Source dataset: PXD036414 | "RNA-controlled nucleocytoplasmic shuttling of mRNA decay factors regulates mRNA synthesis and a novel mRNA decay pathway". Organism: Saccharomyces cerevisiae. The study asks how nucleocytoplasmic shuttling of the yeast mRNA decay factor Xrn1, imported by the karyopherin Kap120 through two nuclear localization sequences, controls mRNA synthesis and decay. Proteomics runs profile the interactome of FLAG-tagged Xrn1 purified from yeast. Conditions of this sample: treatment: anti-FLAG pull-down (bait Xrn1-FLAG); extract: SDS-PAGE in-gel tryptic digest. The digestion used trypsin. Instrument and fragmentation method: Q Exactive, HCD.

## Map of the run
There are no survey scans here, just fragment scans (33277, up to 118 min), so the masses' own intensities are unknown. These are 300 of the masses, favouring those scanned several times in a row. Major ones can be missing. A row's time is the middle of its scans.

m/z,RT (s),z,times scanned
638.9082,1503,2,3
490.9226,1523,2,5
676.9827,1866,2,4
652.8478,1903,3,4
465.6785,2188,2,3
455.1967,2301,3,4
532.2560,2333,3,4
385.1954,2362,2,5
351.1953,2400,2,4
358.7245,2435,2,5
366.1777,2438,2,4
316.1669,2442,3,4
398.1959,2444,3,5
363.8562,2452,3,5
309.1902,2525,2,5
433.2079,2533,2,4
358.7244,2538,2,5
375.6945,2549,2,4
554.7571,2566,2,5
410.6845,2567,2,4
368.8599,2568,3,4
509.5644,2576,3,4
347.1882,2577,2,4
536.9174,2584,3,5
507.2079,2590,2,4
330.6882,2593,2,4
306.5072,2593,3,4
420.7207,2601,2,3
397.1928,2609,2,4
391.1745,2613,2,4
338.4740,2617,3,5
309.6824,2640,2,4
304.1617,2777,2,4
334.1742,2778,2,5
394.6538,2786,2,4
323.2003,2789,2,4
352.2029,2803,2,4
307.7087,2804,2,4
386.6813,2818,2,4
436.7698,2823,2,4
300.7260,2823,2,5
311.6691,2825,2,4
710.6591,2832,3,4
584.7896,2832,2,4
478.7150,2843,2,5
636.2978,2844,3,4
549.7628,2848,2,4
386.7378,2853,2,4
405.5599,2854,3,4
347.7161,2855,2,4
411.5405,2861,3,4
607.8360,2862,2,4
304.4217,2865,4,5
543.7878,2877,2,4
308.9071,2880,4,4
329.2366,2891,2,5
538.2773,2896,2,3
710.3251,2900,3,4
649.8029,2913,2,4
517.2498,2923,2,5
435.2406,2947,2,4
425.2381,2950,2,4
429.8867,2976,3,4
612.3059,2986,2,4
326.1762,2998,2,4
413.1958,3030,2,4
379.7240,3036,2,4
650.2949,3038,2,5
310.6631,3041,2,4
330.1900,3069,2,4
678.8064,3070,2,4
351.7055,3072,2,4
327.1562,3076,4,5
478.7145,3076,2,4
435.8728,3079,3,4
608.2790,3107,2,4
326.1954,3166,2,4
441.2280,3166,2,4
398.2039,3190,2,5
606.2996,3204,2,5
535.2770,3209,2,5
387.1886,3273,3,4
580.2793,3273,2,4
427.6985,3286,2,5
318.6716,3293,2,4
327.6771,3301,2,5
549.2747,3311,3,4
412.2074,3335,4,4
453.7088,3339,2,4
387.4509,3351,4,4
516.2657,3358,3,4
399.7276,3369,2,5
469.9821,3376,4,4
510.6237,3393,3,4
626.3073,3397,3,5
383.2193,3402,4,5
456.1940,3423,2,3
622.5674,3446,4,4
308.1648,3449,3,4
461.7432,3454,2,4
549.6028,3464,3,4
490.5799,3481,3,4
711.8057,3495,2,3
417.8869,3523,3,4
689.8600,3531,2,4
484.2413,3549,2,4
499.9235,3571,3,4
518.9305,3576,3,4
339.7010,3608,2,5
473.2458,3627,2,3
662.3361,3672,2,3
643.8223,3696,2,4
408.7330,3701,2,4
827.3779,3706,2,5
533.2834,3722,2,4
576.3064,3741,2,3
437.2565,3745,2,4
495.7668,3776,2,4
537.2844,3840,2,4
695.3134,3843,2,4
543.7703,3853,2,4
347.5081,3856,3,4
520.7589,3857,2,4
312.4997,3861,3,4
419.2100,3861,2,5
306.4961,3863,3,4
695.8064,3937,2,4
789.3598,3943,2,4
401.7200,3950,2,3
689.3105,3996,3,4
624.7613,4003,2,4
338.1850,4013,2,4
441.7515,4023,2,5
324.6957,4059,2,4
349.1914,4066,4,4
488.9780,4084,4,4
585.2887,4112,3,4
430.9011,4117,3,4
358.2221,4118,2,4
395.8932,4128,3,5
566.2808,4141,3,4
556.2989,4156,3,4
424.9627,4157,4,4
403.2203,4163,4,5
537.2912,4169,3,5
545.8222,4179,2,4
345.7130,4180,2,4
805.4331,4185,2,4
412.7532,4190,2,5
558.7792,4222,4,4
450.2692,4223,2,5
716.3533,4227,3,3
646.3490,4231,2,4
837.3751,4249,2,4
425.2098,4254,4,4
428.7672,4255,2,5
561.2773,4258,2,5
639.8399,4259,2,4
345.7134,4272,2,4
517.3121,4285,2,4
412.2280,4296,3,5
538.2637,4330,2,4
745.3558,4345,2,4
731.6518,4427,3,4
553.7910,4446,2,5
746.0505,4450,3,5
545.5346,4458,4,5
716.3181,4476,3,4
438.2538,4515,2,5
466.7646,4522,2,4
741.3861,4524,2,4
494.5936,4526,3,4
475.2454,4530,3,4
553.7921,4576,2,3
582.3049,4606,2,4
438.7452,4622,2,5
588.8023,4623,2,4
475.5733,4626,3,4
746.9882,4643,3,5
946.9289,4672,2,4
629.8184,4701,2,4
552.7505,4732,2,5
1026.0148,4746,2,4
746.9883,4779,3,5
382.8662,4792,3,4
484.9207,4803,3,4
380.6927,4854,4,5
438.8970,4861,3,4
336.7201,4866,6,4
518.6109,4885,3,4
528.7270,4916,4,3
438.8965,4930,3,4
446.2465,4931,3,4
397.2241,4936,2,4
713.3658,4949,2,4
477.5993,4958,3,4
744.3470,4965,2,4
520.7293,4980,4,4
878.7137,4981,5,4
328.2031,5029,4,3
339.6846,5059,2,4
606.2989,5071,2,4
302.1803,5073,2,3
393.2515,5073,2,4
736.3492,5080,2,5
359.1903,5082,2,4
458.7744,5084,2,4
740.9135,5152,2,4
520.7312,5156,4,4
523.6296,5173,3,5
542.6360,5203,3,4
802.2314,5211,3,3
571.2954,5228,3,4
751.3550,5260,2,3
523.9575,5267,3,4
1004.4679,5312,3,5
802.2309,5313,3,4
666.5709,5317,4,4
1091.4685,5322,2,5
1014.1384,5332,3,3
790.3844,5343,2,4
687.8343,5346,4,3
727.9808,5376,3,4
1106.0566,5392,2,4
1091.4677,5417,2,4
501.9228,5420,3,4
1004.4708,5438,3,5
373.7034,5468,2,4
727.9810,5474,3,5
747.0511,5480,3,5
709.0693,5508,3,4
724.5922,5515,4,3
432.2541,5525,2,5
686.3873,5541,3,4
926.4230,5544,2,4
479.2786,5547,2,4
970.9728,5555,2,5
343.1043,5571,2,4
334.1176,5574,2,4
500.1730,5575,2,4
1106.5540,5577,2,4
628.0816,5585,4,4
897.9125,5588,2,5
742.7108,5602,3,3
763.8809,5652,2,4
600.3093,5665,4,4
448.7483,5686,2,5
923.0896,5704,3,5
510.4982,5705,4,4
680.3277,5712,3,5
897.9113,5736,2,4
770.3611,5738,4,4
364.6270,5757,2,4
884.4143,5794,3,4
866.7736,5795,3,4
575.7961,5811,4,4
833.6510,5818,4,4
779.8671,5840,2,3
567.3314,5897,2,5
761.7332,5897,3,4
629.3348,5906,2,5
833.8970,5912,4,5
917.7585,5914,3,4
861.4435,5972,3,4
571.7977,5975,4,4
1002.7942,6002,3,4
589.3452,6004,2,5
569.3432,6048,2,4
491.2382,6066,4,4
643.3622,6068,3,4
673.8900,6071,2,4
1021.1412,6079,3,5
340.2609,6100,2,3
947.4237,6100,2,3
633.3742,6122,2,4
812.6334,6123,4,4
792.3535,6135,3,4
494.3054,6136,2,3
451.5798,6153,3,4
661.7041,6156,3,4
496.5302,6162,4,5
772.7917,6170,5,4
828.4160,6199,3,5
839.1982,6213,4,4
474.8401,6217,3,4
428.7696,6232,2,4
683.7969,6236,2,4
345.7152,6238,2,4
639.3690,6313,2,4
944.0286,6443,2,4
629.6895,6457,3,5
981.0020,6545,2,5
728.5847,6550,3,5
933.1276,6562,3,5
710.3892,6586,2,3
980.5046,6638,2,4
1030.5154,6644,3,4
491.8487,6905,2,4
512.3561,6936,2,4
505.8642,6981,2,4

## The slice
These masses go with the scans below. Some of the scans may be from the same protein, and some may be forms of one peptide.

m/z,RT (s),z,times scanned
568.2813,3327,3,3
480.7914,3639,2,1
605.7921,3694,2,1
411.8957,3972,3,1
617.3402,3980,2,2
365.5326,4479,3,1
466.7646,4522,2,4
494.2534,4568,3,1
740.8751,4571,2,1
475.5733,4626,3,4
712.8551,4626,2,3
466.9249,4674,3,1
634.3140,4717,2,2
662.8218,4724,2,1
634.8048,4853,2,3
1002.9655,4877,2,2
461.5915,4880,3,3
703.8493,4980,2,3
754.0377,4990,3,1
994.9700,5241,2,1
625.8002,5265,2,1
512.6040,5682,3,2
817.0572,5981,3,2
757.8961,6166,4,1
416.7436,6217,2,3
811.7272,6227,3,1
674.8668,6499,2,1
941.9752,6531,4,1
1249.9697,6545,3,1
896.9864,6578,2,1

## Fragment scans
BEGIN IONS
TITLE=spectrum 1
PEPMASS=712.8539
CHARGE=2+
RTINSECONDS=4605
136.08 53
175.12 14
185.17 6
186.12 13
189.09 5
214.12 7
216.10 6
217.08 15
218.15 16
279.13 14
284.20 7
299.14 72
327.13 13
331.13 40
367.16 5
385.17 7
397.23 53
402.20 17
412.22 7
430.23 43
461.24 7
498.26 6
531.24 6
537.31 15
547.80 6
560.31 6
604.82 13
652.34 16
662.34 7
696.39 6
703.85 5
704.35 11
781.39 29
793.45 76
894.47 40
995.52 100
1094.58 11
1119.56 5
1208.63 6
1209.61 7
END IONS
Top candidate: TN[+0.9840]NVTLEDFSKR
How sure: secure
Also possible: none close
Source protein: 5'-3' exoribonuclease 1 (XRN1, P22147)
Fragment matches:
- 175.12: y1
- 186.12: internal NV-28
- 189.09: a2
- 214.12: internal NV
- 217.08: b2
- 331.13: b3
- 498.26: y8(2+)
- 531.24: b5
- 537.31: y4
- 547.80: y9(2+)
- 604.82: y10(2+)
- 652.34: y5
- 662.34: y11(2+)
- 703.85: precursor-18(2+)
- 704.35: precursor-17(2+)
- 781.39: y6
- 894.47: y7
- 995.52: y8
- 1094.58: y9
- 1208.63: y10

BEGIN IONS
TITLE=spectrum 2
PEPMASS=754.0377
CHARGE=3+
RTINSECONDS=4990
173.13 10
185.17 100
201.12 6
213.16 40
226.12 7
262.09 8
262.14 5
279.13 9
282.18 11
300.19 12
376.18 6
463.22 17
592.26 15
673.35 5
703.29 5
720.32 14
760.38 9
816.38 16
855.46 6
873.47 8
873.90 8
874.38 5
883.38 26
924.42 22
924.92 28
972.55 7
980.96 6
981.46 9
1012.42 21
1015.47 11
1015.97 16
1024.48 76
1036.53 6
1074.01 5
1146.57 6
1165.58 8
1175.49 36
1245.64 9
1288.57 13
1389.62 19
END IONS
Top candidate: LVSLTDGK[+57.0215]TIYEYQESNDK
How sure: favoured
Also possible: none close
Source protein: 5'-3' exoribonuclease 1 (XRN1, P22147), if the peptide is right
Fragment matches:
- 173.13: internal SL-28
- 185.17: a2
- 201.12: internal SL
- 213.16: b2
- 262.14: y2
- 282.18: b3-18
- 300.19: b3
- 376.18: y3
- 463.22: y4
- 592.26: y5
- 703.29: y6-17
- 720.32: y6
- 816.38: y13(2+)
- 873.90: y14(2+)
- 883.38: y7
- 924.42: y15(2+)
- 924.92: y15(2+) 13C
- 980.96: y16(2+)
- 981.46: y16(2+) 13C
- 1012.42: y8
- 1015.47: y17-18(2+)
- 1015.97: y17-17(2+)
- 1024.48: y17(2+)
- 1074.01: y18(2+)
- 1175.49: y9
- 1288.57: y10
- 1389.62: y11

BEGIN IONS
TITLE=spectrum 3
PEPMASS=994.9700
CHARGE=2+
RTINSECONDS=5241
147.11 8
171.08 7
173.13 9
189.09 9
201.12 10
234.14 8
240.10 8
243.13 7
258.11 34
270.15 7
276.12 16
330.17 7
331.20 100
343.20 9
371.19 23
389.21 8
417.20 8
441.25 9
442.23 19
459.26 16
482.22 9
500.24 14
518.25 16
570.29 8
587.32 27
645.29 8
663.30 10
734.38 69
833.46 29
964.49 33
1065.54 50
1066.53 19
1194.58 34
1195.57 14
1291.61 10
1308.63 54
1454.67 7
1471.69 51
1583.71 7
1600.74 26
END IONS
Top candidate: TSSLEYNETMVFQQPSK
How sure: secure
Also possible: none close
Source protein: 5'-3' exoribonuclease 1 (XRN1, P22147)
Fragment matches:
- 147.11: y1
- 171.08: b2-18
- 173.13: internal SL-28
- 189.09: b2
- 201.12: internal SL
- 234.14: y2
- 243.13: internal LE
- 258.11: b3-18
- 276.12: b3
- 330.17: internal SLE
- 331.20: y3
- 371.19: b4-18
- 389.21: b4
- 417.20: internal SSLE
- 441.25: y4-18
- 442.23: y4-17
- 459.26: y4
- 500.24: b5-18
- 518.25: b5
- 570.29: y5-17
- 587.32: y5
- 663.30: b6-18
- 734.38: y6
- 833.46: y7
- 964.49: y8
- 1065.54: y9
- 1194.58: y10
- 1291.61: y11-17
- 1308.63: y11
- 1454.67: y12-17
- 1471.69: y12
- 1583.71: y13-17
- 1600.74: y13

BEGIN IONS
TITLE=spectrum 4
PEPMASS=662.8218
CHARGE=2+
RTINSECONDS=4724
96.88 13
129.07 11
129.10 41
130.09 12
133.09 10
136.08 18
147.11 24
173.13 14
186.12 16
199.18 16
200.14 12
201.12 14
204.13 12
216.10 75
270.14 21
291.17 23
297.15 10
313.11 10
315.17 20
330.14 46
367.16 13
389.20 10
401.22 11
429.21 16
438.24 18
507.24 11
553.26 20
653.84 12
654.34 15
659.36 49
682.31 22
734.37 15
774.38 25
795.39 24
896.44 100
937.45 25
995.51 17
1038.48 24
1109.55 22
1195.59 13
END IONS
Top candidate: no peptide assigned

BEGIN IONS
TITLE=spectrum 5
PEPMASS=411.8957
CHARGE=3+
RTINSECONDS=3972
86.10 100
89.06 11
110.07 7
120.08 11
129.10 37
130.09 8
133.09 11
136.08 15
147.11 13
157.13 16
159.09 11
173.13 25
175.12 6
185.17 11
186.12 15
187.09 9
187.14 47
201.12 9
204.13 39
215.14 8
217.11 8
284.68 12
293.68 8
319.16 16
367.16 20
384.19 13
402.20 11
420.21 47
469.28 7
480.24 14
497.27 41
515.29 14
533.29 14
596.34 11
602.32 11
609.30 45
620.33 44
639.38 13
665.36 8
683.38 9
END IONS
Top candidate: ESK[+57.0215]LVSLTDGK
How sure: outside chance
Also possible: [+57.0215]-ESKLVSLTDGK - outside chance; E[+57.0215]SKLVSLTDGK - outside chance
Too few site-determining ions to place the modification firmly.
Source protein: 5'-3' exoribonuclease 1 (XRN1, P22147), if the peptide is right
Fragment matches for the first candidate:
- 86.10: immonium L/I
- 129.10: y1-18
- 130.09: y1-17
- 147.11: y1
- 173.13: internal SL-28
- 186.12: y2-18
- 187.14: internal LT-28
- 201.12: internal SL
- 204.13: y2
- 215.14: internal LT
- 319.16: y3
- 384.19: b3-18
- 402.20: b3
- 420.21: y4
- 497.27: b4-18
- 515.29: b4
- 533.29: y5
- 596.34: b5-18
- 602.32: y6-18
- 620.33: y6
- 683.38: b6-18

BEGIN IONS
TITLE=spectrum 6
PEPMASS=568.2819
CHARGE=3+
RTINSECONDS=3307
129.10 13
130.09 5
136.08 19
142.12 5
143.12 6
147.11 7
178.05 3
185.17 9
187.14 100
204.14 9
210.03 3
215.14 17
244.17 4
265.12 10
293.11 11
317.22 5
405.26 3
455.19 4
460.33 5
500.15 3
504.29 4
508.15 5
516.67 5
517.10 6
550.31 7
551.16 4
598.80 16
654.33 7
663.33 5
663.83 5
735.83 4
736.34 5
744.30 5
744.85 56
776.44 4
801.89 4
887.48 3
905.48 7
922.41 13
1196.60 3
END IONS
Top candidate: TIYEYQESNDKK[+57.0215]K
How sure: outside chance
Also possible: TIYEYQESNDK[+57.0215]KK - outside chance
Too few site-determining ions to place the modification firmly.
Source protein: 5'-3' exoribonuclease 1 (XRN1, P22147), if the peptide is right
Fragment matches for the first candidate:
- 129.10: y1-18
- 130.09: y1-17
- 136.08: immonium Y
- 147.11: y1
- 187.14: a2
- 215.14: b2
- 265.12: internal YE-28
- 293.11: internal YE
- 460.33: y3
- 598.80: y9(2+)
- 663.33: y10(2+)
- 663.83: y10(2+) 13C
- 735.83: y11-18(2+)
- 736.34: y11-17(2+)
- 744.85: y11(2+)
- 776.44: y6
- 887.48: y7-18
- 905.48: y7
- 1196.60: y9

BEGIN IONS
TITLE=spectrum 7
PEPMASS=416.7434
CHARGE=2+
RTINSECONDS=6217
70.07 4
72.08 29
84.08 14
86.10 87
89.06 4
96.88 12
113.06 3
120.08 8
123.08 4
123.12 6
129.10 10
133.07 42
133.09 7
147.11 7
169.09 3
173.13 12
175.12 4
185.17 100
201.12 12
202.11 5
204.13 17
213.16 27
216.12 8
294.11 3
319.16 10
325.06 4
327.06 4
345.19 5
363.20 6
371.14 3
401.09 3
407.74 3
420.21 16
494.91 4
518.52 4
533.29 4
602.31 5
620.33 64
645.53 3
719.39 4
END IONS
Top candidate: LVSLTDGK
How sure: secure
Also possible: none close
Source protein: 5'-3' exoribonuclease 1 (XRN1, P22147)
Fragment matches:
- 72.08: immonium V
- 84.08: immonium K-17
- 86.10: immonium L/I
- 129.10: y1-18
- 147.11: y1
- 173.13: internal SL-28
- 185.17: a2
- 201.12: internal SL
- 204.13: y2
- 213.16: b2
- 319.16: y3
- 407.74: precursor-18(2+)
- 420.21: y4
- 533.29: y5
- 602.31: y6-18
- 620.33: y6
- 719.39: y7

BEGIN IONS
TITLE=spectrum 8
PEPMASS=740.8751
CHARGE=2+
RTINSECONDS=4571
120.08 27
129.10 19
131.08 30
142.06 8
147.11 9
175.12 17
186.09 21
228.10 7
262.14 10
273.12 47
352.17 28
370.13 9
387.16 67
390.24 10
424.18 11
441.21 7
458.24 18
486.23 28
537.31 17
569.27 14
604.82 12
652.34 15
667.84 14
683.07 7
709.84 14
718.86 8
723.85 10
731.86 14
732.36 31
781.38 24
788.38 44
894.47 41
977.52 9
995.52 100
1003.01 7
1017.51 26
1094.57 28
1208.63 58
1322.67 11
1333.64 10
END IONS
Compared with scan 1, the neutral mass is about 56.04 Da heavier. Recurring here: that scan's y1, y4, y5, y6, y7, y8, y10 and y10(2+). Moved by the same mass: scan 1's b2 to 273.12, b3 to 387.16.
Top candidate: [+57.0215]-TNNVTLEDFSKR
How sure: favoured
Also possible: none close
Source protein: 5'-3' exoribonuclease 1 (XRN1, P22147), if the peptide is right
Fragment matches:
- 120.08: immonium F
- 131.08: a1
- 175.12: y1
- 273.12: b2
- 370.13: b3-17
- 387.16: b3
- 390.24: y3
- 458.24: a4
- 486.23: b4
- 537.31: y4
- 569.27: b5-18
- 604.82: y10(2+)
- 652.34: y5
- 731.86: precursor-18(2+)
- 732.36: precursor-17(2+)
- 781.38: y6
- 894.47: y7
- 995.52: y8
- 1208.63: y10
- 1322.67: y11

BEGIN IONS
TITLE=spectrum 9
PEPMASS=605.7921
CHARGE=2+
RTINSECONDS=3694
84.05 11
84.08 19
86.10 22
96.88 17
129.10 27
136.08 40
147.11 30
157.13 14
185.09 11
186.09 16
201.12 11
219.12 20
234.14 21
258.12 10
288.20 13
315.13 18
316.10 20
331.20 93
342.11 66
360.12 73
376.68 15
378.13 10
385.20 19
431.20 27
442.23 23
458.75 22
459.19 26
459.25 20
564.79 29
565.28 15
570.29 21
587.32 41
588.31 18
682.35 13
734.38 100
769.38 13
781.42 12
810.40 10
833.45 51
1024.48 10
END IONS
Compared with scan 3, the neutral mass is about 778.36 Da lighter. Recurring here: that scan's y1, y2, y3, y4, y5, y6 and y7.
Top candidate: ETM[+15.9949]VFQQPSK
How sure: secure
Also possible: none close
Source protein: 5'-3' exoribonuclease 1 (XRN1, P22147)
Fragment matches:
- 84.05: immonium E-18
- 84.08: immonium K-17
- 129.10: y1-18
- 147.11: y1
- 185.09: internal PS
- 234.14: y2
- 331.20: y3
- 360.12: b3-18
- 378.13: b3
- 442.23: y4-17
- 459.19: b4-18
- 459.25: y4
- 570.29: y5-17
- 587.32: y5
- 734.38: y6
- 833.45: y7

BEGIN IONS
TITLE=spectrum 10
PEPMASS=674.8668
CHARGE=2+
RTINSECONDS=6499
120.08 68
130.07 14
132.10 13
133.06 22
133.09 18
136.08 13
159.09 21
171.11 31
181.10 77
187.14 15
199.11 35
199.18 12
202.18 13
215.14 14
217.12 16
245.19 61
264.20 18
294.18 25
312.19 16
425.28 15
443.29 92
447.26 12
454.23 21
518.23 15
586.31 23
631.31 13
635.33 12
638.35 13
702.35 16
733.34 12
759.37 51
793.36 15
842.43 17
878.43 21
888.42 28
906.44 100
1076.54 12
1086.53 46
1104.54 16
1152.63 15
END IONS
Top candidate: LGAEM[+15.9949]LAGFPTLL
How sure: secure
Also possible: none close
Source protein: 5'-3' exoribonuclease 1 (XRN1, P22147)
Fragment matches:
- 120.08: immonium F
- 132.10: y1
- 171.11: b2
- 181.10: internal PT-18
- 187.14: internal TL-28
- 199.11: internal PT
- 215.14: internal TL
- 245.19: y2
- 294.18: internal PTL-18
- 312.19: internal PTL
- 425.28: y4-18
- 443.29: y4
- 454.23: b5-64
- 518.23: b5
- 631.31: b6
- 638.35: b7-64
- 702.35: b7
- 759.37: b8
- 888.42: b9-18
- 906.44: b9
- 1076.54: a11
- 1086.53: b11-18
- 1104.54: b11

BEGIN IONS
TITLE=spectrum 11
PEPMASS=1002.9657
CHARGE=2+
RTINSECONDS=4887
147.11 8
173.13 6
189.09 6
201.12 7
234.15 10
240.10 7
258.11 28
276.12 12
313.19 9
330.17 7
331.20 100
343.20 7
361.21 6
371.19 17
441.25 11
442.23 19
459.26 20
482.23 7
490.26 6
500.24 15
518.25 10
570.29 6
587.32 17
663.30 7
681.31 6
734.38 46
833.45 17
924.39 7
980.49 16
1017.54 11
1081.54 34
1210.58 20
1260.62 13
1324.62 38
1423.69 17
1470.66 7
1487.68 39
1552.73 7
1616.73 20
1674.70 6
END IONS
Relative to scan 3, the neutral mass is about 15.99 Da heavier. The peaks in common include that scan's b5, y1, y2, y3, y4, y5, y6 and y7. Moved by the same mass: that scan's y8 to 980.49, y9 to 1081.54, y10 to 1210.58, y11 to 1324.62, y12 to 1487.68.
Top candidate: TSSLEYNETM[+15.9949]VFQQPSK
How sure: secure
Also possible: none close
Source protein: 5'-3' exoribonuclease 1 (XRN1, P22147)
Fragment matches:
- 147.11: y1
- 173.13: internal SL-28
- 189.09: b2
- 201.12: internal SL
- 234.15: y2
- 258.11: b3-18
- 276.12: b3
- 313.19: y3-18
- 330.17: internal SLE
- 331.20: y3
- 371.19: b4-18
- 441.25: y4-18
- 442.23: y4-17
- 459.26: y4
- 500.24: b5-18
- 518.25: b5
- 570.29: y5-17
- 587.32: y5
- 663.30: b6-18
- 681.31: b6
- 734.38: y6
- 833.45: y7
- 924.39: b8
- 980.49: y8
- 1081.54: y9
- 1210.58: y10
- 1260.62: y11-64
- 1324.62: y11
- 1423.69: y12-64
- 1470.66: y12-17
- 1487.68: y12
- 1552.73: y13-64
- 1616.73: y13

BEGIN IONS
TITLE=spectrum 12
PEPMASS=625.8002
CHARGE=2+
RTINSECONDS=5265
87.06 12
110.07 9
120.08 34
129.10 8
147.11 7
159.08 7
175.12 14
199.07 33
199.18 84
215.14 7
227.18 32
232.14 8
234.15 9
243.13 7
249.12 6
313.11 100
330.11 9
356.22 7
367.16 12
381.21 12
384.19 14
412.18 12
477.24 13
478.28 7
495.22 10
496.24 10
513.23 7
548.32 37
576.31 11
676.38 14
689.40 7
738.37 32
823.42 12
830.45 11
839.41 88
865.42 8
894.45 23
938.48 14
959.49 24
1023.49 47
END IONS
Top candidate: TN[-17.0265]NVTLEDFSK
How sure: uncertain
Also possible: TNN[-17.0265]VTLEDFSK - outside chance
Too few site-determining ions to place the modification firmly.
Source protein: 5'-3' exoribonuclease 1 (XRN1, P22147), if the peptide is right
Fragment matches for the first candidate:
- 87.06: immonium N
- 120.08: immonium F
- 129.10: y1-18
- 147.11: y1
- 199.07: b2
- 215.14: internal TL
- 234.15: y2
- 243.13: internal LE
- 313.11: b3
- 381.21: y3
- 384.19: a4
- 412.18: b4
- 495.22: b5-18
- 496.24: y4
- 513.23: b5
- 738.37: y6
- 839.41: y7
- 938.48: y8

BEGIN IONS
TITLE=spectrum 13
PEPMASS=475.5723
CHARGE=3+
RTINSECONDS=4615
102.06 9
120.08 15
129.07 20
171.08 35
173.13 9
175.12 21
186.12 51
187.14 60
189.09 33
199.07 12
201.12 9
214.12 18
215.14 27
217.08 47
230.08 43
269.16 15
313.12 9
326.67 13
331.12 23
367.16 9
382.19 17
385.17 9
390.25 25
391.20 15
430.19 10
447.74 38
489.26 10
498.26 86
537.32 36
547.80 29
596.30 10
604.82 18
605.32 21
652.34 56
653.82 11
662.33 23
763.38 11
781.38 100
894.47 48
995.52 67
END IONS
Same neutral mass as scan 1, in a different charge state and at about the same time. Recurring here: scan 1's y5, y6, y7, y8, y8(2+), y9(2+), y10(2+) and y11(2+).
Top candidate: TN[+0.9840]NVTLEDFSKR
How sure: probable
Also possible: none close
Source protein: 5'-3' exoribonuclease 1 (XRN1, P22147)
Fragment matches:
- 102.06: immonium E
- 120.08: immonium F
- 173.13: internal VT-28
- 175.12: y1
- 186.12: internal NV-28
- 187.14: internal TL-28
- 189.09: a2
- 199.07: b2-18
- 201.12: internal VT
- 214.12: internal NV
- 215.14: internal TL
- 217.08: b2
- 230.08: internal N[+0.9840]N
- 269.16: y4(2+)
- 313.12: b3-18
- 326.67: y5(2+)
- 331.12: b3
- 382.19: y6-18(2+)
- 390.25: y3
- 391.20: y6(2+)
- 430.19: b4
- 447.74: y7(2+)
- 489.26: y8-18(2+)
- 498.26: y8(2+)
- 537.32: y4
- 547.80: y9(2+)
- 596.30: y10-17(2+)
- 604.82: y10(2+)
- 605.32: y10(2+) 13C
- 652.34: y5
- 653.82: y11-17(2+)
- 662.33: y11(2+)
- 763.38: y6-18
- 781.38: y6
- 894.47: y7
- 995.52: y8

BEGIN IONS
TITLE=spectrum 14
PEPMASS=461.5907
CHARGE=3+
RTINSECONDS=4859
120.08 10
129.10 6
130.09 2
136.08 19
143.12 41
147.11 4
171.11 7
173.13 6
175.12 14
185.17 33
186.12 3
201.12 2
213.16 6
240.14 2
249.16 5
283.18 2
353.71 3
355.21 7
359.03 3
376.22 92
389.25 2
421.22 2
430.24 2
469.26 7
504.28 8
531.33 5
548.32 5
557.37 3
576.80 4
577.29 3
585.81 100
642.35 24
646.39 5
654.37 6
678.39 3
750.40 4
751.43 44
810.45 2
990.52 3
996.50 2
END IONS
Top candidate: VIYTRW[+15.9949]PYLR
How sure: probable
Also possible: none close
Source protein: 5'-3' exoribonuclease 1 (XRN1, P22147)
Fragment matches:
- 136.08: immonium Y
- 175.12: y1
- 185.17: a2
- 213.16: b2
- 421.22: internal YTR
- 504.28: y7(2+)
- 548.32: y4
- 576.80: y8-18(2+)
- 577.29: y8-17(2+)
- 585.81: y8(2+)
- 642.35: y9(2+)
- 750.40: y5
- 990.52: y7-17

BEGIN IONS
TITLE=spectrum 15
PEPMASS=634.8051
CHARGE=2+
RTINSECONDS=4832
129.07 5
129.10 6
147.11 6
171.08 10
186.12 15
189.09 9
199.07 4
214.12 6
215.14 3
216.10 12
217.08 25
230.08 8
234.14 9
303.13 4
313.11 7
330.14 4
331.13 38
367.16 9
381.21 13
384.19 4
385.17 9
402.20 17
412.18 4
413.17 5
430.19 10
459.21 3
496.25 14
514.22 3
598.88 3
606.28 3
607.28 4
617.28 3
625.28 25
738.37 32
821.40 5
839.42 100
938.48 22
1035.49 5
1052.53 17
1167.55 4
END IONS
Compared with scan 1, this peptide measures about 156.10 Da lighter. Recurring here: scan 1's b2 and b3. Moved by the same mass: that scan's y4 to 381.21 (y3 here), y5 to 496.25 (y4 here), y6 to 625.28 (y5 here), y7 to 738.37 (y6 here), y8 to 839.42 (y7 here).
Top candidate: TN[+0.9840]NVTLEDFSK
How sure: secure
Also possible: none close
Source protein: 5'-3' exoribonuclease 1 (XRN1, P22147)
Fragment matches:
- 129.10: y1-18
- 147.11: y1
- 186.12: internal NV-28
- 189.09: a2
- 199.07: b2-18
- 214.12: internal NV
- 215.14: internal TL
- 217.08: b2
- 230.08: internal N[+0.9840]N
- 234.14: y2
- 303.13: a3
- 313.11: b3-18
- 331.13: b3
- 381.21: y3
- 402.20: a4
- 412.18: b4-18
- 413.17: b4-17
- 430.19: b4
- 459.21: internal TLED
- 496.25: y4
- 514.22: b5-17
- 607.28: y5-18
- 625.28: y5
- 738.37: y6
- 821.40: y7-18
- 839.42: y7
- 938.48: y8
- 1052.53: y9
- 1167.55: y10

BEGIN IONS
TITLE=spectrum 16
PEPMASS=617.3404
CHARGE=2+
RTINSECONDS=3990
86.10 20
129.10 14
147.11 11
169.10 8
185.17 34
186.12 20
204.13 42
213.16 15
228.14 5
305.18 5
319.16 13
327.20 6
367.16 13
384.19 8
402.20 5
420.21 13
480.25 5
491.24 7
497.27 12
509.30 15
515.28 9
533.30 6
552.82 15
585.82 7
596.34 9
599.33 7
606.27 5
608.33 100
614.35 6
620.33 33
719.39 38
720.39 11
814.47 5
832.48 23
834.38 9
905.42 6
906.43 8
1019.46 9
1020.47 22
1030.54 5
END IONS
Compared with scan 7, this peptide measures about 401.19 Da heavier. Recurring here: that scan's y1, y2, y3, y4, y5, y6 and y7. Shifted by that mass: that scan's b2 to 614.35 (b5 here).
Top candidate: ESK[+57.0215]LVSLTDGK
How sure: probable
Also possible: none close
Source protein: 5'-3' exoribonuclease 1 (XRN1, P22147)
Fragment matches:
- 86.10: immonium L/I
- 129.10: y1-18
- 147.11: y1
- 185.17: internal LV-28
- 186.12: y2-18
- 204.13: y2
- 213.16: internal LV
- 319.16: y3
- 384.19: b3-18
- 402.20: b3
- 420.21: y4
- 497.27: b4-18
- 509.30: y9(2+)
- 515.28: b4
- 533.30: y5
- 552.82: y10(2+)
- 596.34: b5-18
- 608.33: precursor-18(2+)
- 614.35: b5
- 620.33: y6
- 719.39: y7
- 814.47: b7
- 832.48: y8
- 1030.54: b9

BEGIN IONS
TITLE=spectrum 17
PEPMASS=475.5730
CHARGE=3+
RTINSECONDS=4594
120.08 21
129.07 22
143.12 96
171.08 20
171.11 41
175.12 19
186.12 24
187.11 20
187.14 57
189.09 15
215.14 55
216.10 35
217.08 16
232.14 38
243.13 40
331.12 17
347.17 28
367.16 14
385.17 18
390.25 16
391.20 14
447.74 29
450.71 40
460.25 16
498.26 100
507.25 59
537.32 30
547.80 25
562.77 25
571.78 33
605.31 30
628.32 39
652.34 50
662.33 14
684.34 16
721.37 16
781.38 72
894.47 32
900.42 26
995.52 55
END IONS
Same precursor as scan 13 and at about the same time. A modification may sit on another residue here, which would move the fragments between the two sites. The peaks in common include scan 13's y6, y6(2+), y7, y7(2+), y8, y8(2+), y9(2+) and y11(2+).
Top candidate: TNN[+0.9840]VTLEDFSKR
How sure: probable
Also possible: TN[+0.9840]NVTLEDFSKR - outside chance
Too few site-determining ions to place the modification firmly.
Source protein: 5'-3' exoribonuclease 1 (XRN1, P22147)
Fragment matches for the first candidate:
- 120.08: immonium F
- 175.12: y1
- 187.14: internal TL-28
- 215.14: internal TL
- 216.10: b2
- 243.13: internal LE
- 331.12: b3
- 390.25: y3
- 391.20: y6(2+)
- 447.74: y7(2+)
- 498.26: y8(2+)
- 537.32: y4
- 547.80: y9(2+)
- 605.31: y10(2+)
- 652.34: y5
- 662.33: y11(2+)
- 781.38: y6
- 894.47: y7
- 995.52: y8

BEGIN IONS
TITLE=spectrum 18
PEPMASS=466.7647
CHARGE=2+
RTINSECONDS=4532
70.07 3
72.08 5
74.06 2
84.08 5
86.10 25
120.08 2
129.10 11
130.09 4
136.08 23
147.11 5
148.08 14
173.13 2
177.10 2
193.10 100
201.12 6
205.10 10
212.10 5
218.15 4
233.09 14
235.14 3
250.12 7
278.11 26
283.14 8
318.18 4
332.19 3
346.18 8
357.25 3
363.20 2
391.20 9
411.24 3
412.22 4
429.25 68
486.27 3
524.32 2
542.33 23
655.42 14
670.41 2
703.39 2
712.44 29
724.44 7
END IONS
Top candidate: [+57.0215]-YGLLPNAK
How sure: probable
Also possible: none close
Source protein: 5'-3' exoribonuclease 1 (XRN1, P22147)
Fragment matches:
- 70.07: immonium P
- 84.08: immonium K-17
- 86.10: immonium L/I
- 129.10: y1-18
- 130.09: y1-17
- 136.08: immonium Y
- 147.11: y1
- 193.10: a1
- 201.12: y2-17
- 212.10: internal PN
- 218.15: y2
- 250.12: a2
- 278.11: b2
- 283.14: internal PNA
- 332.19: y3
- 363.20: a3
- 391.20: b3
- 411.24: y4-18
- 412.22: y4-17
- 429.25: y4
- 486.27: b4-18
- 542.33: y5
- 655.42: y6
- 712.44: y7

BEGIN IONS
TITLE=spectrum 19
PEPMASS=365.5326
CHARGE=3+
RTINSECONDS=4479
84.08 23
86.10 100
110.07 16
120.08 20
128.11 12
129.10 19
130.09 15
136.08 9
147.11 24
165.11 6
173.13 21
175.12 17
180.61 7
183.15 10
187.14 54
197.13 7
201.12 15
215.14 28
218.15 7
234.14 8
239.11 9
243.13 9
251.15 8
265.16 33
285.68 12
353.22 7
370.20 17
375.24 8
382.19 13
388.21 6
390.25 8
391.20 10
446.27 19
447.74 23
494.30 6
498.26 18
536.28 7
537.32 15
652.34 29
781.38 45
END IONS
Compared with scan 1, the neutral mass is about 330.12 Da lighter. Shared peaks include that scan's y1, y4, y5, y6 and y8(2+). Moved by the same mass: that scan's b5 to 201.12 (b2 here).
Top candidate: VTLEDFSKR
How sure: secure
Also possible: none close
Source protein: 5'-3' exoribonuclease 1 (XRN1, P22147)
Fragment matches:
- 84.08: immonium K-17
- 86.10: immonium L/I
- 120.08: immonium F
- 173.13: a2
- 175.12: y1
- 187.14: internal TL-28
- 197.13: internal TL-18
- 201.12: b2
- 215.14: internal TL
- 243.13: internal LE
- 382.19: y6-18(2+)
- 390.25: y3
- 391.20: y6(2+)
- 447.74: y7(2+)
- 498.26: y8(2+)
- 537.32: y4
- 652.34: y5
- 781.38: y6

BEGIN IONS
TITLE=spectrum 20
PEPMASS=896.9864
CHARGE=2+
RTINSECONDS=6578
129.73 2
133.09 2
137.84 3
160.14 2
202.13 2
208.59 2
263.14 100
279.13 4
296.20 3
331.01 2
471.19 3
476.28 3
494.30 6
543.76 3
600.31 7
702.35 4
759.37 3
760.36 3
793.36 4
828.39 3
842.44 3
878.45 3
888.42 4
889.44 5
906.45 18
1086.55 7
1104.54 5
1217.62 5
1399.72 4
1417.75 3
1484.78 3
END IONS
Compared with scan 10, the neutral mass is about 444.24 Da heavier. Shared peaks include scan 10's b7, b8, b9 and b11.
Top candidate: LGAEM[+15.9949]LAGFPTLLSLPF
How sure: probable
Also possible: none close
Source protein: 5'-3' exoribonuclease 1 (XRN1, P22147)
Fragment matches:
- 263.14: y2
- 702.35: b7
- 759.37: b8
- 842.44: b9-64
- 878.45: a9
- 888.42: b9-18
- 906.45: b9
- 1104.54: b11
- 1217.62: b12
- 1399.72: b14-18
- 1417.75: b14

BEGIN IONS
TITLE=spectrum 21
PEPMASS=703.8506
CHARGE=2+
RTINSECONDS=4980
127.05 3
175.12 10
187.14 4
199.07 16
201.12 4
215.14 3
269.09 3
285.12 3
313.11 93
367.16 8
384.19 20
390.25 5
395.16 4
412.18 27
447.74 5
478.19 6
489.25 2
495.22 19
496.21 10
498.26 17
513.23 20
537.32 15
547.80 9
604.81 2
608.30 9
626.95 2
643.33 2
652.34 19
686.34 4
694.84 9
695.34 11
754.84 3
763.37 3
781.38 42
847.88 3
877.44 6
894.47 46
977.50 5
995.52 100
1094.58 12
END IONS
Against scan 1, the neutral mass is about 18.01 Da lighter. Recurring here: that scan's y5, y6, y7, y8, y8(2+), y9, y9(2+) and y10(2+). Moved by the same mass: scan 1's b2 to 199.07, b3 to 313.11, b5 to 513.23.
Top candidate: TN[-17.0265]NVTLEDFSKR
How sure: favoured
Also possible: none close
Source protein: 5'-3' exoribonuclease 1 (XRN1, P22147), if the peptide is right
Fragment matches:
- 175.12: y1
- 187.14: internal TL-28
- 199.07: b2
- 201.12: internal VT
- 215.14: internal TL
- 285.12: a3
- 313.11: b3
- 384.19: a4
- 390.25: y3
- 395.16: b4-17
- 412.18: b4
- 447.74: y7(2+)
- 489.25: y8-18(2+)
- 495.22: b5-18
- 496.21: b5-17
- 498.26: y8(2+)
- 513.23: b5
- 537.32: y4
- 547.80: y9(2+)
- 604.81: y10(2+)
- 608.30: b6-18
- 652.34: y5
- 694.84: precursor-18(2+)
- 695.34: precursor-17(2+)
- 763.37: y6-18
- 781.38: y6
- 877.44: y7-17
- 894.47: y7
- 977.50: y8-18
- 995.52: y8
- 1094.58: y9

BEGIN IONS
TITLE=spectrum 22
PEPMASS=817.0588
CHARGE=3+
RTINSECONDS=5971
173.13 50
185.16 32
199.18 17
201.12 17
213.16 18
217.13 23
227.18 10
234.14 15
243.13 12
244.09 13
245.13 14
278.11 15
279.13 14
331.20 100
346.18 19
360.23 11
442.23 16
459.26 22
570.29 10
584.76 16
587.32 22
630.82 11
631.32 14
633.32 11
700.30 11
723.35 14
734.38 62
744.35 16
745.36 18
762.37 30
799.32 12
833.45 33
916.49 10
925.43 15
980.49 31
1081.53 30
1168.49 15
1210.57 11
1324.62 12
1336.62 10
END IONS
Against scan 11, the neutral mass is about 444.24 Da heavier. Shared peaks include that scan's y3, y4, y5, y6, y8, y9, y10 and y11. Shifted by that mass: scan 11's b2 to 633.32 (b6 here).
Top candidate: SLPFTSSLEYNETM[+15.9949]VFQQPSK
How sure: secure
Also possible: none close
Source protein: 5'-3' exoribonuclease 1 (XRN1, P22147)
Fragment matches:
- 173.13: a2
- 201.12: b2
- 217.13: internal PF-28
- 234.14: y2
- 243.13: internal LE
- 244.09: internal NE
- 245.13: internal PF
- 278.11: internal YN
- 331.20: y3
- 346.18: internal PFT
- 442.23: y4-17
- 459.26: y4
- 570.29: y5-17
- 587.32: y5
- 633.32: b6
- 734.38: y6
- 916.49: y8-64
- 980.49: y8
- 1081.53: y9
- 1210.57: y10
- 1324.62: y11

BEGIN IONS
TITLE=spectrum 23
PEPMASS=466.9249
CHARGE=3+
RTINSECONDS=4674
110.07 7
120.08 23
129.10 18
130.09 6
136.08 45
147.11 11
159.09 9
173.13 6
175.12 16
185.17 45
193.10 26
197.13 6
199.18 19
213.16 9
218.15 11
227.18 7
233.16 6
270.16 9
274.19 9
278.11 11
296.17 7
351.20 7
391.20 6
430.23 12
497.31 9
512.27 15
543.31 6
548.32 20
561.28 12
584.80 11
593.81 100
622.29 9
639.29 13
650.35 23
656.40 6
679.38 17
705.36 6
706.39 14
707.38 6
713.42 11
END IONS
Relative to scan 14, this peptide measures about 16.00 Da heavier. The peaks in common include scan 14's b2, y1 and y4. Shifted by that mass, divided by the ion's charge: scan 14's y7(2+) to 512.27, y8(2+) to 593.81, y9(2+) to 650.35.
Top candidate: VIYTRW[+31.9898]PYLR
How sure: probable
Also possible: none close
Source protein: 5'-3' exoribonuclease 1 (XRN1, P22147)
Fragment matches:
- 136.08: immonium Y
- 159.09: immonium W
- 175.12: y1
- 185.17: a2
- 213.16: b2
- 512.27: y7(2+)
- 548.32: y4
- 584.80: y8-18(2+)
- 593.81: y8(2+)
- 639.29: internal YTRW[+31.9898]
- 650.35: y9(2+)

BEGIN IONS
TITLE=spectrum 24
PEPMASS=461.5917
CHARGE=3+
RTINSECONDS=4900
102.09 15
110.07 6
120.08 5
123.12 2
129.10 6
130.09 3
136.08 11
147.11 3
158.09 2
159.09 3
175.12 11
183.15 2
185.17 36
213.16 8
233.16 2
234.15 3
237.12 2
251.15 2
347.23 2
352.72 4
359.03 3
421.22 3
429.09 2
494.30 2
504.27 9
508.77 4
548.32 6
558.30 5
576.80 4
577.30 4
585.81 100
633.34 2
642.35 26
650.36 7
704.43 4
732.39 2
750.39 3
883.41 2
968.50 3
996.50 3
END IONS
The same precursor as scan 14. Recurring here: scan 14's b2, y1, y4, y7(2+), y8(2+) and y9(2+).
Top candidate: VIYTRW[+15.9949]PYLR
How sure: favoured
Also possible: none close
Source protein: 5'-3' exoribonuclease 1 (XRN1, P22147), if the peptide is right
Fragment matches:
- 136.08: immonium Y
- 158.09: y1-17
- 159.09: immonium W
- 175.12: y1
- 185.17: a2
- 213.16: b2
- 421.22: internal YTR
- 504.27: y7(2+)
- 548.32: y4
- 576.80: y8-18(2+)
- 577.30: y8-17(2+)
- 585.81: y8(2+)
- 633.34: y9-18(2+)
- 642.35: y9(2+)

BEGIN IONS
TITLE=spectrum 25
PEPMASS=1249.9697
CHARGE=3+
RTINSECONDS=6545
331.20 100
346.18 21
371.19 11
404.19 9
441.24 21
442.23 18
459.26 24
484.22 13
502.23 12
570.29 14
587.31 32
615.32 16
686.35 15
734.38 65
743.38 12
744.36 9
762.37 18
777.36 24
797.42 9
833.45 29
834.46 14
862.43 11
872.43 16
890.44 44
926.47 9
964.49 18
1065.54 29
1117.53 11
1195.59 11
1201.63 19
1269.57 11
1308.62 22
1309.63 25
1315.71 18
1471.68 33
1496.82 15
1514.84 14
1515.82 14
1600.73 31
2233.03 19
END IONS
Top candidate: LGAEMLAGFPTLLSLPFTSSLEYNETMVFQQPSK isolated at M+1
How sure: secure
Also possible: none close
Source protein: 5'-3' exoribonuclease 1 (XRN1, P22147)
Fragment matches:
- 331.20: y3
- 346.18: internal FPT
- 371.19: b4
- 404.19: internal FQQ
- 441.24: y4-18
- 442.23: y4-17
- 459.26: y4
- 484.22: b5-18
- 502.23: b5
- 570.29: y5-17
- 587.31: y5
- 615.32: b6
- 686.35: b7
- 734.38: y6
- 743.38: b8
- 833.45: y7
- 872.43: b9-18
- 890.44: b9
- 964.49: y8
- 1065.54: y9
- 1201.63: b12
- 1308.62: y11
- 1309.63: y11 13C
- 1471.68: y12
- 1496.82: b15-18
- 1514.84: b15
- 1600.73: y13
- 2233.03: y19

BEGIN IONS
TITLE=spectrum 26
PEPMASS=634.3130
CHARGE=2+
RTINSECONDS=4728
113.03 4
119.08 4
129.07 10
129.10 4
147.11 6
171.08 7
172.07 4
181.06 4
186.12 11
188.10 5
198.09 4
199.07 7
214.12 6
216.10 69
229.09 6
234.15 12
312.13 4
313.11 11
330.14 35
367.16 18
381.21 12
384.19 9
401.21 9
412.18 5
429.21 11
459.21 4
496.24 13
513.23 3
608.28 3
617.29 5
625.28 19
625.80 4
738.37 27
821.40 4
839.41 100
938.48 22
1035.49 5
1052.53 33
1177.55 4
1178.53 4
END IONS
Compared with scan 15, the neutral mass is about 0.98 Da lighter. Shared peaks include scan 15's y2, y3, y4, y5, y6, y7, y8 and y9. Moved by the same mass: scan 15's b2 to 216.10, b3 to 330.14, b4 to 429.21.
Top candidate: TNNVTLEDFSK
How sure: secure
Also possible: none close
Source protein: 5'-3' exoribonuclease 1 (XRN1, P22147)
Fragment matches:
- 129.10: y1-18
- 147.11: y1
- 186.12: internal NV-28
- 188.10: a2
- 198.09: b2-18
- 199.07: b2-17
- 214.12: internal NV
- 216.10: b2
- 229.09: internal NN
- 234.15: y2
- 312.13: b3-18
- 313.11: b3-17
- 330.14: b3
- 381.21: y3
- 401.21: a4
- 412.18: b4-17
- 429.21: b4
- 459.21: internal TLED
- 496.24: y4
- 513.23: b5-17
- 625.28: y5
- 625.80: precursor-17(2+)
- 738.37: y6
- 821.40: y7-18
- 839.41: y7
- 938.48: y8
- 1035.49: y9-17
- 1052.53: y9

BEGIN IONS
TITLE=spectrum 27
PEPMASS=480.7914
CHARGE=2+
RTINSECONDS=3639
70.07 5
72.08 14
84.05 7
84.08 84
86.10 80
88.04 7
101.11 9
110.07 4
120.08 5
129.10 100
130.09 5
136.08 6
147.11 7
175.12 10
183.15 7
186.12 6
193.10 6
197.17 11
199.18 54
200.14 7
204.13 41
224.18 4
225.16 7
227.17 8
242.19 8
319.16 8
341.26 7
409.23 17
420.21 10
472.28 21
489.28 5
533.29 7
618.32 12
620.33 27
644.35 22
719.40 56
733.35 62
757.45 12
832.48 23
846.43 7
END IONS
Compared with scan 7, the neutral mass is about 128.10 Da heavier. Recurring here: scan 7's y1, y2, y3, y4, y5, y6 and y7. Moved by the same mass: that scan's b2 to 341.26 (b3 here).
Top candidate: KLVSLTDGK
How sure: secure
Also possible: none close
Source protein: 5'-3' exoribonuclease 1 (XRN1, P22147)
Fragment matches:
- 72.08: immonium V
- 84.08: immonium K-17
- 86.10: immonium L/I
- 88.04: immonium D
- 101.11: a1
- 129.10: y1-18
- 130.09: y1-17
- 147.11: y1
- 186.12: y2-18
- 204.13: y2
- 224.18: b2-18
- 225.16: b2-17
- 242.19: b2
- 319.16: y3
- 341.26: b3
- 420.21: y4
- 472.28: precursor-17(2+)
- 533.29: y5
- 620.33: y6
- 719.40: y7
- 757.45: b7
- 832.48: y8

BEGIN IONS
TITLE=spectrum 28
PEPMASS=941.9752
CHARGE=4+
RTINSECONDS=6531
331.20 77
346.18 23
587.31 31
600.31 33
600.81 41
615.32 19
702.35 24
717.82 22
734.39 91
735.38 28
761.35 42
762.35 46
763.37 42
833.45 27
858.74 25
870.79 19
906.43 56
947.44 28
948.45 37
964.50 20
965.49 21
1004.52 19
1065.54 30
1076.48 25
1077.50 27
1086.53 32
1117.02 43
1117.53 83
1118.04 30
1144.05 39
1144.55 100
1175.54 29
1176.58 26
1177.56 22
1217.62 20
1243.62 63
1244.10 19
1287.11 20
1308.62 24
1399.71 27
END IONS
Top candidate: LGAEM[+15.9949]LAGFPTLLSLPFTSSLEYNETMVFQQPSK isolated at M+2
How sure: probable
Also possible: none close
Source protein: 5'-3' exoribonuclease 1 (XRN1, P22147)
Fragment matches:
- 331.20: y3
- 346.18: internal FPT
- 587.31: y5
- 702.35: b7
- 734.39: y6
- 833.45: y7
- 906.43: b9
- 964.50: y8
- 1065.54: y9
- 1086.53: b11-18
- 1117.02: y19(2+)
- 1117.53: y19(2+) 13C
- 1176.58: y10-18
- 1177.56: y10-17
- 1217.62: b12
- 1308.62: y11

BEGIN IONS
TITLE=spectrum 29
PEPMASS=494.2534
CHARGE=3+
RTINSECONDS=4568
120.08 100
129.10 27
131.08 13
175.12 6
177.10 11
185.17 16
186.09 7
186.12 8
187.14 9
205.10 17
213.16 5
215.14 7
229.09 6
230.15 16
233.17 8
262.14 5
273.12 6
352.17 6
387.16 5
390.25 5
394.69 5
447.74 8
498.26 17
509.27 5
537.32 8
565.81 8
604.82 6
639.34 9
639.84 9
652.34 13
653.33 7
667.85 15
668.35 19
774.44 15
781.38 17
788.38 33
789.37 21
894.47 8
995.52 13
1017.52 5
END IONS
Compared with scan 17, this peptide measures about 56.04 Da heavier. The peaks in common include that scan's y3, y4, y5, y6, y7, y7(2+), y8 and y8(2+). Moved by the same mass: scan 17's b3 to 387.16.
Top candidate: [+57.0215]-TNNVTLEDFSKR
How sure: favoured
Also possible: none close
Source protein: 5'-3' exoribonuclease 1 (XRN1, P22147), if the peptide is right
Fragment matches:
- 120.08: immonium F
- 131.08: a1
- 175.12: y1
- 187.14: internal TL-28
- 215.14: internal TL
- 229.09: internal NN
- 273.12: b2
- 387.16: b3
- 390.25: y3
- 447.74: y7(2+)
- 498.26: y8(2+)
- 537.32: y4
- 604.82: y10(2+)
- 652.34: y5
- 781.38: y6
- 894.47: y7
- 995.52: y8

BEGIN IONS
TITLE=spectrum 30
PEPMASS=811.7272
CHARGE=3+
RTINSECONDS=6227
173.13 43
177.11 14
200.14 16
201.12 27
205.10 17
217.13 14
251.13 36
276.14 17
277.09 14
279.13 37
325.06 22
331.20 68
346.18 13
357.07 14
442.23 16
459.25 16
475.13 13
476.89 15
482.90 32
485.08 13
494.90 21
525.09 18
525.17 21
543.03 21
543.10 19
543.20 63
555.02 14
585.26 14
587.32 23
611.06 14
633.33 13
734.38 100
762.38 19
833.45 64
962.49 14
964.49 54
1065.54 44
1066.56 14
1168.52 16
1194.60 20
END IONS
Against scan 22, the neutral mass is about 15.99 Da lighter. Shared peaks include that scan's b2, b6, y3, y4, y5 and y6. Moved by the same mass: scan 22's y8 to 964.49, y9 to 1065.54, y10 to 1194.60.
Top candidate: SLPFTSSLEYNETMVFQQPSK
How sure: secure
Also possible: none close
Source protein: 5'-3' exoribonuclease 1 (XRN1, P22147)
Fragment matches:
- 173.13: a2
- 201.12: b2
- 276.14: internal FQ
- 331.20: y3
- 346.18: internal PFT
- 442.23: y4-17
- 459.25: y4
- 587.32: y5
- 633.33: b6
- 734.38: y6
- 833.45: b8
- 962.49: b9
- 964.49: y8
- 1065.54: y9
- 1194.60: y10

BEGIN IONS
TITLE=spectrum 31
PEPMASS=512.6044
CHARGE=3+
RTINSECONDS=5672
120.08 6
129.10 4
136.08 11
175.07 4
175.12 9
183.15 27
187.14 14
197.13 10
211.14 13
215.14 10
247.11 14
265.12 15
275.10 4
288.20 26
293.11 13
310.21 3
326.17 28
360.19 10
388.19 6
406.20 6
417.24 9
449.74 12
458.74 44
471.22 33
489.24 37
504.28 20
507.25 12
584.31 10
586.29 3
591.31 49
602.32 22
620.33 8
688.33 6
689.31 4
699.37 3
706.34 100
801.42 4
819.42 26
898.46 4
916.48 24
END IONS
Top candidate: EYITIPLDSSEIR
How sure: secure
Also possible: none close
Source protein: 5'-3' exoribonuclease 1 (XRN1, P22147)
Fragment matches:
- 136.08: immonium Y
- 175.07: internal SS
- 175.12: y1
- 183.15: internal IP-28
- 187.14: internal IT-28
- 197.13: internal IT-18
- 211.14: internal IP
- 215.14: internal IT
- 265.12: a2
- 275.10: b2-18
- 288.20: y2
- 293.11: b2
- 326.17: internal PLD
- 388.19: b3-18
- 406.20: b3
- 417.24: y3
- 449.74: y8-18(2+)
- 458.74: y8(2+)
- 489.24: b4-18
- 504.28: y4
- 507.25: b4
- 591.31: y5
- 602.32: b5-18
- 620.33: b5
- 688.33: y6-18
- 689.31: y6-17
- 699.37: b6-18
- 706.34: y6
- 801.42: y7-18
- 819.42: y7
- 898.46: y8-18
- 916.48: y8

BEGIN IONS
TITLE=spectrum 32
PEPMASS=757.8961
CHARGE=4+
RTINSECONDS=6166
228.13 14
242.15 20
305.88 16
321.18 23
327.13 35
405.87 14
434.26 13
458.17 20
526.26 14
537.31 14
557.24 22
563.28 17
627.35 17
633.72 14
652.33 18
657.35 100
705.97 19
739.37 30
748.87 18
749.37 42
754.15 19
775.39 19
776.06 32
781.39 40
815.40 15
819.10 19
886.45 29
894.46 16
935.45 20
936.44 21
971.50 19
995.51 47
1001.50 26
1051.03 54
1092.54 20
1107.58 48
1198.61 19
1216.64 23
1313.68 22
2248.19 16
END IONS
Top candidate: QQSMVLQITDIYK[+57.0215]TNNVTLEDFSKR
How sure: outside chance
Also possible: none close
Source protein: 5'-3' exoribonuclease 1 (XRN1, P22147), if the peptide is right
Fragment matches:
- 327.13: b3-17
- 458.17: b4-17
- 537.31: y4
- 557.24: b5-17
- 652.33: y5
- 781.39: y6
- 815.40: b7
- 819.10: y20(3+)
- 886.45: y14(2+)
- 894.46: y7
- 995.51: y8
- 1051.03: y17(2+)
- 1107.58: y18(2+)
- 2248.19: b19

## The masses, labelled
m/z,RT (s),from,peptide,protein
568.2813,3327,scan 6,TIYEYQESNDKK[+57.0215]K (only a guess),"XRN1, if the peptide is right"
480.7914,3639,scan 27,KLVSLTDGK,XRN1
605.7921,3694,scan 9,ETM[+15.9949]VFQQPSK,XRN1
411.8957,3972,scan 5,ESK[+57.0215]LVSLTDGK (only a guess),"XRN1, if the peptide is right"
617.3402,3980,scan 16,ESK[+57.0215]LVSLTDGK,XRN1
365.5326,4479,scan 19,VTLEDFSKR,XRN1
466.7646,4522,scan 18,[+57.0215]-YGLLPNAK,XRN1
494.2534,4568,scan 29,[+57.0215]-TNNVTLEDFSKR (uncertain),"XRN1, if the peptide is right"
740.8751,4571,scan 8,[+57.0215]-TNNVTLEDFSKR (uncertain),"XRN1, if the peptide is right"
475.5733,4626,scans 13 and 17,TN[+0.9840]NVTLEDFSKR,XRN1
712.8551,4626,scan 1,TN[+0.9840]NVTLEDFSKR,XRN1
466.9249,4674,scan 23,VIYTRW[+31.9898]PYLR,XRN1
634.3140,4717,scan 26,TNNVTLEDFSK,XRN1
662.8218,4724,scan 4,not assigned,-
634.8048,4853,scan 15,TN[+0.9840]NVTLEDFSK,XRN1
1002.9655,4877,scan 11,TSSLEYNETM[+15.9949]VFQQPSK,XRN1
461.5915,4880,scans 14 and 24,VIYTRW[+15.9949]PYLR,XRN1
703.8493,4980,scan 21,TN[-17.0265]NVTLEDFSKR (uncertain),"XRN1, if the peptide is right"
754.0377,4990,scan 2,LVSLTDGK[+57.0215]TIYEYQESNDK (uncertain),"XRN1, if the peptide is right"
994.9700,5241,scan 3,TSSLEYNETMVFQQPSK,XRN1
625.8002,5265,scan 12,TN[-17.0265]NVTLEDFSK (uncertain),"XRN1, if the peptide is right"
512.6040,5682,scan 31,EYITIPLDSSEIR,XRN1
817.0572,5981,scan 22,SLPFTSSLEYNETM[+15.9949]VFQQPSK,XRN1
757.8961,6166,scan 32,QQSMVLQITDIYK[+57.0215]TNNVTLEDFSKR (only a guess),"XRN1, if the peptide is right"
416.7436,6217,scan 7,LVSLTDGK,XRN1
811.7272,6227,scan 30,SLPFTSSLEYNETMVFQQPSK,XRN1
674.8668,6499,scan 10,LGAEM[+15.9949]LAGFPTLL,XRN1
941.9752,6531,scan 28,LGAEM[+15.9949]LAGFPTLLSLPFTSSLEYNETMVFQQPSK isolated at M+2,XRN1
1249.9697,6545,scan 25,LGAEMLAGFPTLLSLPFTSSLEYNETMVFQQPSK isolated at M+1,XRN1
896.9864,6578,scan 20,LGAEM[+15.9949]LAGFPTLLSLPF,XRN1

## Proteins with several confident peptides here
- Scans 1, 3, 7, 9, 10, 11, 13, 14, 15, 16, 17, 18, 19, 20, 22, 23, 25, 26, 27, 28, 30 and 31: 15 peptides of 5'-3' exoribonuclease 1 (XRN1, P22147). These scans cover residues 709-763, 777-788 and 793-813 of its 1528 residues. Scans 2, 5, 6, 8, 12, 21, 24, 29 and 32 may belong here too.